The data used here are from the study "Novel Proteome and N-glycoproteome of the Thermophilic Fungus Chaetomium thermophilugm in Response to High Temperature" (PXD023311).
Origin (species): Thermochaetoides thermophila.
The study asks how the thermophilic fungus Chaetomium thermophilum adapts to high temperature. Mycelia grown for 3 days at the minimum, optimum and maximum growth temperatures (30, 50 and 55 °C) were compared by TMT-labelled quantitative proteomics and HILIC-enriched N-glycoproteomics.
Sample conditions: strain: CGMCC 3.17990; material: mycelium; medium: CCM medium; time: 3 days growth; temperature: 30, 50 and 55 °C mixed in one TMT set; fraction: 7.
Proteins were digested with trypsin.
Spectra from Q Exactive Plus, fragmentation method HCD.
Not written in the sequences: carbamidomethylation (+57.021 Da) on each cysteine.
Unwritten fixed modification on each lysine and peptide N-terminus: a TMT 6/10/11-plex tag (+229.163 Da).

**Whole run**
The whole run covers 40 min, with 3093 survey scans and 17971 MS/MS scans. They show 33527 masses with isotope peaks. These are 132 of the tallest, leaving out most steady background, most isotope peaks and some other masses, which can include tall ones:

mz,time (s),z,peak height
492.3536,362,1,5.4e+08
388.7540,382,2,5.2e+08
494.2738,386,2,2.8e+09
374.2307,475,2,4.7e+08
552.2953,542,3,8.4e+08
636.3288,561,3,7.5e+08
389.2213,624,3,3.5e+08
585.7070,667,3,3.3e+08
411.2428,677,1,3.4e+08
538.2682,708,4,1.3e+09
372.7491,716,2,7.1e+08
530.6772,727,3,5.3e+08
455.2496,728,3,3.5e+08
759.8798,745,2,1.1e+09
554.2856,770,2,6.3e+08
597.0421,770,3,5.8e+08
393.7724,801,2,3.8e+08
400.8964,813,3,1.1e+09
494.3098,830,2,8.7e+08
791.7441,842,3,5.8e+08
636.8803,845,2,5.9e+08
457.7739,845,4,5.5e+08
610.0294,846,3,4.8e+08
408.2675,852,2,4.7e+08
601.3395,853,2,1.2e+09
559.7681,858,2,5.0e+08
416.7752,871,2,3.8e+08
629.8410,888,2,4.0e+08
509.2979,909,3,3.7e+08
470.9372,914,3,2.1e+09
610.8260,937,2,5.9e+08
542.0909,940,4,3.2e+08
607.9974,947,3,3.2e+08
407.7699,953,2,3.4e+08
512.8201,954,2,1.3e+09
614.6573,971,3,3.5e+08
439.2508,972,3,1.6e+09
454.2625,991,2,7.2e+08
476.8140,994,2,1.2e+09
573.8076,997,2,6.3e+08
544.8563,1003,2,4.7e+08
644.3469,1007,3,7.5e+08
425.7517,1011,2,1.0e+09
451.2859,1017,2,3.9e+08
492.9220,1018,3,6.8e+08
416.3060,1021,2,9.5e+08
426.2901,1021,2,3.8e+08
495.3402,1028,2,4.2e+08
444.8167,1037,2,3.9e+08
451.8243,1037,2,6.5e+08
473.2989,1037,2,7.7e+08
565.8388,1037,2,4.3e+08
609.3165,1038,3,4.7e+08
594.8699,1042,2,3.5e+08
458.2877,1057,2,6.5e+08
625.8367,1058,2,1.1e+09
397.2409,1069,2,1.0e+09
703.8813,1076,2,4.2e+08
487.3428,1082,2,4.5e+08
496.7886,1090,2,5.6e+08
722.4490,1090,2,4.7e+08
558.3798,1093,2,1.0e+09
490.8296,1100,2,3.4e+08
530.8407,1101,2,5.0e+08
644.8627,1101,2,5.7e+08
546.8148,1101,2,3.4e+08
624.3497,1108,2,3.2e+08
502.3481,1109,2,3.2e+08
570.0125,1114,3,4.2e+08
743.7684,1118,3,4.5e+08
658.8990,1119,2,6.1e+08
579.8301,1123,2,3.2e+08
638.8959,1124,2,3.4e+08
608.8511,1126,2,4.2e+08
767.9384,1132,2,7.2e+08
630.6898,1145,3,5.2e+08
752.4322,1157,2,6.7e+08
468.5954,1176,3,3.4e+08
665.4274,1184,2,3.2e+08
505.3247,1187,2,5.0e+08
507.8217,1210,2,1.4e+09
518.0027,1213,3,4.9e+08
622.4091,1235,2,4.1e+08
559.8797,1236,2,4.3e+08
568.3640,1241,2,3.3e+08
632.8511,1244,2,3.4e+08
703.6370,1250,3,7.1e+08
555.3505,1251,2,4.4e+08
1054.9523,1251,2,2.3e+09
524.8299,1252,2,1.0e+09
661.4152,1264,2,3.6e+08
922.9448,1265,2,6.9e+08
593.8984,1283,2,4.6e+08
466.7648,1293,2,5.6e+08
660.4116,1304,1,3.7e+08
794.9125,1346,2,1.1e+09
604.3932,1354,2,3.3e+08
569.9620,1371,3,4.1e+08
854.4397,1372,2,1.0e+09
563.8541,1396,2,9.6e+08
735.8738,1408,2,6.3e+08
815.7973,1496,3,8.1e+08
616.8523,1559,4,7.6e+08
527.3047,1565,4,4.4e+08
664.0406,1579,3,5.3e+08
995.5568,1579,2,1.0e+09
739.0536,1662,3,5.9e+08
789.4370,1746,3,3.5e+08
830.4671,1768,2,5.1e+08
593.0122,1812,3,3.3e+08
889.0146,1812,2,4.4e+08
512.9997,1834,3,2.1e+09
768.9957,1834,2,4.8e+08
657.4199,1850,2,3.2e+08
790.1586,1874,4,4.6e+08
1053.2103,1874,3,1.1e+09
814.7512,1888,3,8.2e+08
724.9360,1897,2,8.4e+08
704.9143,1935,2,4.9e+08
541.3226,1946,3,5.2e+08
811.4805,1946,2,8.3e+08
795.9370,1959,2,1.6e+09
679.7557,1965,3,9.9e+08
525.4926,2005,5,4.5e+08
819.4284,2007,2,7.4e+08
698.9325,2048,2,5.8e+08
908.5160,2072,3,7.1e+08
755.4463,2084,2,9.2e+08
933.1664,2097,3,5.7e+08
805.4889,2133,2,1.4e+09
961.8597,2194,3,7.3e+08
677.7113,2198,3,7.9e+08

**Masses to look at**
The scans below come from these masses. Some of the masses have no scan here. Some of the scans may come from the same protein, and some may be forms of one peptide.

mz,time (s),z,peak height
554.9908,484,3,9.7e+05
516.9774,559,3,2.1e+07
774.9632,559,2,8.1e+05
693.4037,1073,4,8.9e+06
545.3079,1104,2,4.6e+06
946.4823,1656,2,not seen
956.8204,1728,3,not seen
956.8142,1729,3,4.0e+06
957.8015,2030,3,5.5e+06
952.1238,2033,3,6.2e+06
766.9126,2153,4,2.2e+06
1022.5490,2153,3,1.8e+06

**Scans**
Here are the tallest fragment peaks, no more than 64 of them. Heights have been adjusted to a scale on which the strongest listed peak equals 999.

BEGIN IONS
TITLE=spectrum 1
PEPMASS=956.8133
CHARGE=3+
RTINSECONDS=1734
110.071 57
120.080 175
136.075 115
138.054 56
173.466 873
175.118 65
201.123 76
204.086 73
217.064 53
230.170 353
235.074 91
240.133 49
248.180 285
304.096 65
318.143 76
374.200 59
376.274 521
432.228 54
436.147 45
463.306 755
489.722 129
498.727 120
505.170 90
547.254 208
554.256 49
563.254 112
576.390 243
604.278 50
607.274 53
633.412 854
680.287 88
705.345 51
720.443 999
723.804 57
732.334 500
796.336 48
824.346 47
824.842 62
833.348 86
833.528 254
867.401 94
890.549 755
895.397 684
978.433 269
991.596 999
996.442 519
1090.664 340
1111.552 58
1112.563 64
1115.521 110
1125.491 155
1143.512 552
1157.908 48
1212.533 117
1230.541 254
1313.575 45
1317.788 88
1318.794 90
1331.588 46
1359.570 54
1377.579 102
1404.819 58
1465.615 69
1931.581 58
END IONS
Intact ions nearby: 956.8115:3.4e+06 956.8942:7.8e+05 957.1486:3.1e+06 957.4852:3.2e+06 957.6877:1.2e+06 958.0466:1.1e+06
Top hit: SDDGQYTFSM[+15.9949]SSGGLVTGLSGLSK
Chance of being right: 0.99
Could also be: none
From: Trehalose-6-phosphate synthase (CTHT_0019220, G0S308, Chaetomium thermophilum)
Peak assignments: 120.080: immonium F; 136.075: immonium Y; 201.123: int. VT; 217.064: int. SM[+15.9949]-18; 230.170: whole tag; 235.074: int. SM[+15.9949]; 376.274: y1; 432.228: b2; 463.306: y2; 547.254: b3; 576.390: y3; 604.278: b4; 633.412: y4; 720.443: y5; 732.334: b5; 833.528: y6; 867.401: a6; 890.549: y7; 895.397: b6; 978.433: b7-18; 991.596: y8; 996.442: b7; 1090.664: y9; 1115.521: a8; 1125.491: b8-18; 1143.512: b8; 1212.533: b9-18; 1230.541: b9; 1313.575: b10-64; 1317.788: y12; 1318.794: y12 M+1; 1359.570: b10-18; 1377.579: b10; 1404.819: y13

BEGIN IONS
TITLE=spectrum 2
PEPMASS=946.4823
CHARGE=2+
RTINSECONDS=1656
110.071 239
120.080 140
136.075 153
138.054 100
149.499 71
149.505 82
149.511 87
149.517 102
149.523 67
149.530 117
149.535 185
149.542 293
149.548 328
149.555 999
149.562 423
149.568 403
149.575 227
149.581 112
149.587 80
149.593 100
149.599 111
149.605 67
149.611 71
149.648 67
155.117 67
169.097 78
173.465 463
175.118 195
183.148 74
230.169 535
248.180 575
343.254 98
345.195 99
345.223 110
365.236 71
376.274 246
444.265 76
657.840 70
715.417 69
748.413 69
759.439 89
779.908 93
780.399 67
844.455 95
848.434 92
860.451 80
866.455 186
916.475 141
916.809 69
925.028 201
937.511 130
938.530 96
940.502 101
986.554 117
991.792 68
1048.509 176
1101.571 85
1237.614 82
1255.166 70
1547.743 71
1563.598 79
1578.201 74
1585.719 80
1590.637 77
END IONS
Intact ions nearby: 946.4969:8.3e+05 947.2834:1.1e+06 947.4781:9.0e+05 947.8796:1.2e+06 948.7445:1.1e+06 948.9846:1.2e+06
Top hit: DVLATDGAESMLDVAR
Chance of being right: 0.90
Could also be: none
From: Methyltransferase domain-containing protein (CTHT_0046990, G0S9S5, Chaetomium thermophilum)
Peak assignments: 175.118: y1; 230.169: whole tag; 345.195: b1; 345.223: y3; 444.265: b2; 844.455: b6; 1048.509: y10; 1101.571: b9; 1547.743: b13

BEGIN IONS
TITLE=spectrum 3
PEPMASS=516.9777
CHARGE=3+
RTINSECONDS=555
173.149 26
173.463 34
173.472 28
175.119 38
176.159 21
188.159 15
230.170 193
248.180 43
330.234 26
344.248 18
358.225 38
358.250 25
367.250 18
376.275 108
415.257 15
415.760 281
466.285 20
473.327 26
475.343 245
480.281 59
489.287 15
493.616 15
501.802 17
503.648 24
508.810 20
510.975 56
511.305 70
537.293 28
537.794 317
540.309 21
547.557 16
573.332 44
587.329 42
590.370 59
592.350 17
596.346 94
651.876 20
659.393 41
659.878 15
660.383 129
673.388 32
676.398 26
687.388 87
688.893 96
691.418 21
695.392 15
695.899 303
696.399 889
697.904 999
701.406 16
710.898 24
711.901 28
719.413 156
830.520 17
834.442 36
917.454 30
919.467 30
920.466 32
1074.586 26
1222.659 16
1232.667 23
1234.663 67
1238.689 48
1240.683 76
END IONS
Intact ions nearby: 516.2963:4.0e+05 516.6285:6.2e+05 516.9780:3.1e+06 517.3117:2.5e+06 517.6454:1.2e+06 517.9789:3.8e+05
Top hit: QKDEDVK
Chance of being right: 0.99
Could also be: none
From: Trehalose-6-phosphate synthase (CTHT_0019220, G0S308, Chaetomium thermophilum)
Peak assignments: 230.170: whole tag; 330.234: a1; 358.225: b1; 358.250: b2^2+; 376.275: y1; 415.760: b3^2+; 475.343: y2; 480.281: b4^2+; 510.975: p-18^3+; 511.305: p-17^3+; 537.794: b5^2+; 587.329: b6^2+; 590.370: y3; 596.346: y6^2+; 701.406: y4-18; 719.413: y4; 830.520: b3; 834.442: y5; 1074.586: b5

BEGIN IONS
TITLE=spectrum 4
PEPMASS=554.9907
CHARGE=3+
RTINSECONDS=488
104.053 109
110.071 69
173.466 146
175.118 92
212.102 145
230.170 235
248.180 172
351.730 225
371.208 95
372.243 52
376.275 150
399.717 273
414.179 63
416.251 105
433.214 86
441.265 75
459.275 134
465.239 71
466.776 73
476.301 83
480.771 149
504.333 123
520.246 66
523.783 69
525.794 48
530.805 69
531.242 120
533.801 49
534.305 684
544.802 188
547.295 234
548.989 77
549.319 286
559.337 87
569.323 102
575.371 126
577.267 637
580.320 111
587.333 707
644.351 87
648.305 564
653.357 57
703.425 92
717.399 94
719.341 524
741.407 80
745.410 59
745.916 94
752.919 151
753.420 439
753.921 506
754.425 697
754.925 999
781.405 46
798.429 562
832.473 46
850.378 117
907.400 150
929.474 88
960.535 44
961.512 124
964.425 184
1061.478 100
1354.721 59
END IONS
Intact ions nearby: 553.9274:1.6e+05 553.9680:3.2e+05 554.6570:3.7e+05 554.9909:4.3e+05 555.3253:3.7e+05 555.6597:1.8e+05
Top hit: KDEEQAQK
Chance of being right: 0.99
Could also be: none
From: Uncharacterized protein (CTHT_0073620, G0SHW6, Chaetomium thermophilum)
Peak assignments: 230.170: whole tag; 351.730: b2^2+; 376.275: y1; 416.251: b3^2+; 480.771: b4^2+; 504.333: y2; 544.802: b5^2+; 548.989: p-18^3+; 549.319: p-17^3+; 575.371: y3; 580.320: b6^2+; 644.351: b7^2+; 703.425: y4; 832.473: y5; 960.535: b4; 961.512: y6

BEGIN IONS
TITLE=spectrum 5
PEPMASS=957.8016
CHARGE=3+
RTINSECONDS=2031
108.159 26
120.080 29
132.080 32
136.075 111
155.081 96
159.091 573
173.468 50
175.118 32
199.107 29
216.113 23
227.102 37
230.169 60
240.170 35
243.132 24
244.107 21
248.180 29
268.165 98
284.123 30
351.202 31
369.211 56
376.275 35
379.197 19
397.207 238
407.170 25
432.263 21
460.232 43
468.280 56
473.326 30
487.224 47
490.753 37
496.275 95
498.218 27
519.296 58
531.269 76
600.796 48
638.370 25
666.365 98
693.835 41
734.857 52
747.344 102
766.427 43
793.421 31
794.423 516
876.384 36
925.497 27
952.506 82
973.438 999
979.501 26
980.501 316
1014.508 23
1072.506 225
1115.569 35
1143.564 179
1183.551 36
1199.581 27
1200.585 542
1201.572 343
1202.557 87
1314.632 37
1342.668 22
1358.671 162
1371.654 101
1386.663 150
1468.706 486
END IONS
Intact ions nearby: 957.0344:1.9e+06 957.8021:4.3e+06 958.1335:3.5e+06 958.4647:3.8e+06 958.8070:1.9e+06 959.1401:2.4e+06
Top hit: TTSFQWYGW[+15.9949]PGLEVPESEAGPMR selected as M+1
Chance of being right: 0.55
Could also be: TTSFQWYGWP[+15.9949]GLEVPESEAGPMR selected as M+1, probability 0.25; none of these, probability 0.20
From: Trehalose-6-phosphate synthase (CTHT_0019220, G0S308, Chaetomium thermophilum), if the peptide is right
Peak assignments (first sequence): 120.080: immonium F; 136.075: immonium Y; 155.081: int. PG; 159.091: immonium W; 175.118: y1; 199.107: int. PE-28; 227.102: int. PE; 230.169: whole tag; 243.132: int. LE; 268.165: int. PGL; 397.207: int. PGLE; 407.170: int. WYG; 432.263: b2; 460.232: y4; 487.224: y9^2+; 496.275: int. PGLEV; 519.296: b3; 531.269: y5; 638.370: a4; 666.365: b4; 734.857: y14^2+; 747.344: y7; 766.427: a5; 794.423: b5; 876.384: y8; 952.506: a6; 973.438: y9; 980.501: b6; 1072.506: y10; 1115.569: a7; 1143.564: b7; 1183.551: b8-17; 1200.585: b8; 1314.632: y12; 1371.654: y13; 1468.706: y14

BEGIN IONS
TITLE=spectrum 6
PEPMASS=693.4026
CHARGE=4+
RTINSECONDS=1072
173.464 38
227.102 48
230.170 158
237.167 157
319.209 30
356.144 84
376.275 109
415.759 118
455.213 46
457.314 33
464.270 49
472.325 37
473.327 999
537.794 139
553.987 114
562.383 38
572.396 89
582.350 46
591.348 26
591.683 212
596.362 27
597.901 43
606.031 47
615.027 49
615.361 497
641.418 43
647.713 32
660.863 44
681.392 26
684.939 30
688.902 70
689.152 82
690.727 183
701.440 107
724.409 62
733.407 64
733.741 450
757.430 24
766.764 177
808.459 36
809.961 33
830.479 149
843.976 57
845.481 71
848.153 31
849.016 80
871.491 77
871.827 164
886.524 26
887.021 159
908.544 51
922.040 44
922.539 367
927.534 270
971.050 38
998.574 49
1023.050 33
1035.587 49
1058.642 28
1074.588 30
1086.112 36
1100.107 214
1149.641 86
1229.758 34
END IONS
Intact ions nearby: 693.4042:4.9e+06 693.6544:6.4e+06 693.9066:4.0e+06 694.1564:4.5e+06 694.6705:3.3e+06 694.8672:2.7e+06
Compared with scan 3, the neutral mass is about 1221.67 Da heavier. Recurring here: scan 3's b3^2+, b5, b5^2+ and y1.
Top hit: QKDEDVKELAPEEVPK
Chance of being right: 0.99
Could also be: none
From: Trehalose-6-phosphate synthase (CTHT_0019220, G0S308, Chaetomium thermophilum)
Peak assignments: 227.102: int. PE; 230.170: whole tag; 237.167: y2^2+; 356.144: int. PEE; 376.275: y1; 415.759: b3^2+; 455.213: int. PEEV; 464.270: y6^2+; 473.327: y2; 537.794: b5^2+; 553.987: b8^3+; 572.396: y3; 591.683: b9^3+; 615.361: b10^3+; 647.713: b11^3+; 688.902: p-18^4+; 689.152: p-17^4+; 690.727: b12^3+; 701.440: y4; 733.741: b13^3+; 766.764: b14^3+; 830.479: y5; 849.016: y11^2+; 887.021: b9^2+; 922.539: b10^2+; 927.534: y6; 998.574: y7; 1035.587: b12^2+; 1074.588: b5; 1100.107: b13^2+; 1149.641: b14^2+

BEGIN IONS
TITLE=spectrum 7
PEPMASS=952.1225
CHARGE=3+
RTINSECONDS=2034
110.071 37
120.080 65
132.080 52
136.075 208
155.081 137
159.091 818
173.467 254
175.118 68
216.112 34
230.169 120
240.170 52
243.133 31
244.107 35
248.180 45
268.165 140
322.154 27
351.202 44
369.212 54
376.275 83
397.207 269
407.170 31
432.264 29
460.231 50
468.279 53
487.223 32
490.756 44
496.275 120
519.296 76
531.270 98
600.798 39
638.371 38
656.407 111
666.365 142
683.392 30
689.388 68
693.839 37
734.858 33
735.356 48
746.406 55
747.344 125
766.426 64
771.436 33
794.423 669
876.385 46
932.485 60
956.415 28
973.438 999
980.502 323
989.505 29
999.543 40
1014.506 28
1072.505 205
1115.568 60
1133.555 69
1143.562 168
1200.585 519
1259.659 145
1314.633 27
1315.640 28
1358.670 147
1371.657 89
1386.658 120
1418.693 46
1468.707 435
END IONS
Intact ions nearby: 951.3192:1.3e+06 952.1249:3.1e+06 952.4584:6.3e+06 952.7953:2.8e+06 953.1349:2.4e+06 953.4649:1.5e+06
Top hit: TTSFQWYGWPGLEVPESEAGPMR
Chance of being right: 0.99
Could also be: none
From: Trehalose-6-phosphate synthase (CTHT_0019220, G0S308, Chaetomium thermophilum)
Peak assignments: 120.080: immonium F; 136.075: immonium Y; 155.081: int. PG; 159.091: immonium W; 175.118: y1; 216.112: int. GW-28; 230.169: whole tag; 243.133: int. LE; 244.107: int. GW; 268.165: int. PGL; 397.207: int. PGLE; 407.170: int. WYG; 432.264: b2; 460.231: y4; 487.223: y9^2+; 496.275: int. PGLEV; 519.296: b3; 531.270: y5; 638.371: a4; 666.365: b4; 734.858: y14^2+; 735.356: y14^2+ M+1; 747.344: y7; 766.426: a5; 794.423: b5; 876.385: y8; 956.415: y9-17; 973.438: y9; 980.502: b6; 1072.505: y10; 1115.568: a7; 1143.562: b7; 1200.585: b8; 1314.633: y12; 1315.640: y12 M+1; 1358.670: a9; 1371.657: y13; 1386.658: b9; 1468.707: y14

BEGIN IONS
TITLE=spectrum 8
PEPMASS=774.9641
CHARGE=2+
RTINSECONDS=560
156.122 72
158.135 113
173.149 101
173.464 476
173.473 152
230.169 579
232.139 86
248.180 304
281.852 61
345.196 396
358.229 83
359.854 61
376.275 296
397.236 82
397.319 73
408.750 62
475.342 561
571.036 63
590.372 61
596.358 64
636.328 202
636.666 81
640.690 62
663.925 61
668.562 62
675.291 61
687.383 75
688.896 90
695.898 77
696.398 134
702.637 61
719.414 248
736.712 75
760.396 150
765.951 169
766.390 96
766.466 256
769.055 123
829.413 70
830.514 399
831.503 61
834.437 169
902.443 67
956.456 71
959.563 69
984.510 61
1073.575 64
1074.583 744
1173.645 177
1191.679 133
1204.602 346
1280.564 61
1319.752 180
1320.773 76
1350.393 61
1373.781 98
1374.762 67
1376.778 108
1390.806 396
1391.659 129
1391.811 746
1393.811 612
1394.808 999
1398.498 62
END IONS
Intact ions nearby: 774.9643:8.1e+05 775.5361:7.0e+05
Same neutral mass as scan 3, at another charge and at about the same time. Recurring here: that scan's b3, b5, y1, y2, y3, y4, y5 and y6^2+.
Top hit: QKDEDVK
Chance of being right: 0.99
Could also be: none
From: Trehalose-6-phosphate synthase (CTHT_0019220, G0S308, Chaetomium thermophilum)
Peak assignments: 230.169: whole tag; 358.229: b1; 376.275: y1; 475.342: y2; 590.372: y3; 596.358: y6^2+; 719.414: y4; 765.951: p-18^2+; 830.514: b3; 834.437: y5; 959.563: b4; 1074.583: b5; 1173.645: b6; 1191.679: y6

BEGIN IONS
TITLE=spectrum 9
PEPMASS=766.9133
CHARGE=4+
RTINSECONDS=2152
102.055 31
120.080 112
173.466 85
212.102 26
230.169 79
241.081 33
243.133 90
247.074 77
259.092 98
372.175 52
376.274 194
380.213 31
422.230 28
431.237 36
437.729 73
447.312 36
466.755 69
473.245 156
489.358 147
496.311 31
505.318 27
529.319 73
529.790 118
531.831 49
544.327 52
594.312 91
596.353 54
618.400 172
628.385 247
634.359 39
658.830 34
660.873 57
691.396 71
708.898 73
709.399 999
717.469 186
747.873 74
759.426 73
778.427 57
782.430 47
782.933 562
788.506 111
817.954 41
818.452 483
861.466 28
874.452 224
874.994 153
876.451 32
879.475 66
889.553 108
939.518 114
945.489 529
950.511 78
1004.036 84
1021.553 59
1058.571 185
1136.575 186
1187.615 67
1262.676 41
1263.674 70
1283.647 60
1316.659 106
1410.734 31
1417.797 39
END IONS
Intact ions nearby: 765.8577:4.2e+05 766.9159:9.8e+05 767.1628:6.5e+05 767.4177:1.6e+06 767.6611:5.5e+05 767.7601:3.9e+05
Top hit: EGLVMDALEELAFPEEAKEEK
Chance of being right: 0.99
Could also be: none
From: Methyltransferase domain-containing protein (CTHT_0046990, G0S9S5, Chaetomium thermophilum)
Peak assignments: 102.055: immonium E; 120.080: immonium F; 230.169: whole tag; 241.081: int. EE-18; 243.133: int. LE; 247.074: int. MD; 259.092: int. EE; 372.175: int. LEE; 376.274: y1; 496.311: y4^2+; 505.318: y2; 529.319: b3; 531.831: y5^2+; 596.353: y6^2+; 628.385: b4; 634.359: y3; 660.873: y7^2+; 709.399: y8^2+; 759.426: b5; 782.933: y9^2+; 818.452: y10^2+; 874.452: b6; 874.994: y11^2+; 939.518: y12^2+; 945.489: b7; 1004.036: y13^2+; 1058.571: b8; 1187.615: b9; 1316.659: b10; 1417.797: y8
Likely also present: SQVFSTAADFQTAVEIK (3+), giving 489.358: y2; 544.327: b3; 618.400: y3; 691.396: b4; 717.469: y4; 778.427: b5; 788.506: y5; 879.475: b6; 889.553: y6; 950.511: b7; 1021.553: b8; 1136.575: b9; 1283.647: b10

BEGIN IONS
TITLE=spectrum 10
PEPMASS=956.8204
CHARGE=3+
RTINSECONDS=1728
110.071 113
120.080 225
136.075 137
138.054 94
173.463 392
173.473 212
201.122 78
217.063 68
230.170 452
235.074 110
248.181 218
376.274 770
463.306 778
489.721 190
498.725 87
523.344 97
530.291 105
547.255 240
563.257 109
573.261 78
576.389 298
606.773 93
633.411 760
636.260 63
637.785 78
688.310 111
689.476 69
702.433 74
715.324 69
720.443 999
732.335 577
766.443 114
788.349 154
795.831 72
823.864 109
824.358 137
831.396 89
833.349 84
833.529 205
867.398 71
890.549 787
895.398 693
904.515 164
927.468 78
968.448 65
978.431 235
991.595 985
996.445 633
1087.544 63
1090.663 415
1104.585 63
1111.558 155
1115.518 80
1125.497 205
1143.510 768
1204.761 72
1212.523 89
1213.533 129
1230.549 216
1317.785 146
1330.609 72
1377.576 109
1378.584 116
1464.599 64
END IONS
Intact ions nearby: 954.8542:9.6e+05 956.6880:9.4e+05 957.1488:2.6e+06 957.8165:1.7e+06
Same precursor as scan 1 and at about the same time. Shared peaks include that scan's y3, y4, y5, y6, y7, y8, y9 and y12.
Top hit: SDDGQYTFSM[+15.9949]SSGGLVTGLSGLSK
Chance of being right: 0.90
Could also be: none
From: Trehalose-6-phosphate synthase (CTHT_0019220, G0S308, Chaetomium thermophilum)
Peak assignments: 120.080: immonium F; 136.075: immonium Y; 201.122: int. VT; 217.063: int. SM[+15.9949]-18; 230.170: whole tag; 235.074: int. SM[+15.9949]; 376.274: y1; 463.306: y2; 547.255: b3; 576.389: y3; 633.411: y4; 702.433: y5-18; 720.443: y5; 732.335: b5; 833.529: y6; 867.398: a6; 890.549: y7; 895.398: b6; 968.448: a7; 978.431: b7-18; 991.595: y8; 996.445: b7; 1090.663: y9; 1115.518: a8; 1125.497: b8-18; 1143.510: b8; 1212.523: b9-18; 1213.533: b9-18 M+1; 1230.549: b9; 1317.785: y12; 1377.576: b10; 1378.584: b10 M+1; 1464.599: b11

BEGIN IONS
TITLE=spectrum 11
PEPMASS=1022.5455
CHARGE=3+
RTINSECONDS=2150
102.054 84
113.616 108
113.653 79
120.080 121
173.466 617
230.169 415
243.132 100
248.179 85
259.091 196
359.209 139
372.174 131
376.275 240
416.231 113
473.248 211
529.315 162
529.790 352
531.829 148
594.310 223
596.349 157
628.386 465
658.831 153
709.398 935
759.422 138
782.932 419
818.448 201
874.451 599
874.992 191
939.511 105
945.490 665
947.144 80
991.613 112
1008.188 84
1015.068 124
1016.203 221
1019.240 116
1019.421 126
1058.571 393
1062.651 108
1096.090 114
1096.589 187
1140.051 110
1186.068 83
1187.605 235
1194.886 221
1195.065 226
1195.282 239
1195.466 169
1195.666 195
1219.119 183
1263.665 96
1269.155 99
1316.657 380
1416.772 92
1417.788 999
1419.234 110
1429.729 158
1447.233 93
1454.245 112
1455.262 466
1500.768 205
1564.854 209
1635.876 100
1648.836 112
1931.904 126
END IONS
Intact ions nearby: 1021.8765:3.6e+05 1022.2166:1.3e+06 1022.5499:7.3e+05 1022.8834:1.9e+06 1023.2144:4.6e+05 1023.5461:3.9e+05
Top hit: EGLVMDALEELAFPEEAKEEK selected as M+1
Chance of being right: 0.99
Could also be: none
From: Methyltransferase domain-containing protein (CTHT_0046990, G0S9S5, Chaetomium thermophilum)
Peak assignments: 102.054: immonium E; 120.080: immonium F; 230.169: whole tag; 243.132: int. LE; 259.091: int. EE; 359.209: b1; 372.174: int. LEE; 376.275: y1; 416.231: b2; 529.315: b3; 531.829: y5^2+; 596.349: y6^2+; 628.386: b4; 709.398: y8^2+; 759.422: b5; 782.932: y9^2+; 818.448: y10^2+; 874.451: b6; 874.992: y11^2+; 939.511: y12^2+; 945.490: b7; 991.613: y4; 1016.203: p-18^3+; 1058.571: b8; 1062.651: y5; 1096.090: y15^2+; 1096.589: y15^2+ M+1; 1187.605: b9; 1219.119: y17^2+; 1316.657: b10; 1417.788: y8; 1429.729: b11; 1500.768: b12; 1564.854: y9; 1635.876: y10

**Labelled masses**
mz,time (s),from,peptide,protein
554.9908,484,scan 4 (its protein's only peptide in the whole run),KDEEQAQK,Uncharacterized protein (G0SHW6) (rests on one peptide)
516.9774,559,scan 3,QKDEDVK,Trehalose-6-phosphate synthase (G0S308)
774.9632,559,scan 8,QKDEDVK,Trehalose-6-phosphate synthase (G0S308)
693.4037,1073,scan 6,QKDEDVKELAPEEVPK,Trehalose-6-phosphate synthase (G0S308)
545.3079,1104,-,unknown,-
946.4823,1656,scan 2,DVLATDGAESMLDVAR,Methyltransferase domain-containing protein (G0S9S5)
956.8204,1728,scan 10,SDDGQYTFSM[+15.9949]SSGGLVTGLSGLSK,Trehalose-6-phosphate synthase (G0S308)
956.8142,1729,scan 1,SDDGQYTFSM[+15.9949]SSGGLVTGLSGLSK,Trehalose-6-phosphate synthase (G0S308)
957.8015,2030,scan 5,TTSFQWYGW[+15.9949]PGLEVPESEAGPMR selected as M+1 (uncertain),"Trehalose-6-phosphate synthase (G0S308), if the peptide is right"
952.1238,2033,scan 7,TTSFQWYGWPGLEVPESEAGPMR,Trehalose-6-phosphate synthase (G0S308)
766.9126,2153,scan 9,EGLVMDALEELAFPEEAKEEK,Methyltransferase domain-containing protein (G0S9S5)
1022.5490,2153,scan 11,EGLVMDALEELAFPEEAKEEK selected as M+1,Methyltransferase domain-containing protein (G0S9S5)

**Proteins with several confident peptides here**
- Scans 1, 3, 6, 7, 8 and 10: 4 peptides of Trehalose-6-phosphate synthase (CTHT_0019220, G0S308, Chaetomium thermophilum). These scans cover residues 29-75 and 523-538 of its 546 residues. Scan 5 may belong here too.
- Scans 2, 9 and 11: 2 peptides of Methyltransferase domain-containing protein (CTHT_0046990, G0S9S5, Chaetomium thermophilum). These scans cover residues 252-267 and 404-424 of its 445 residues.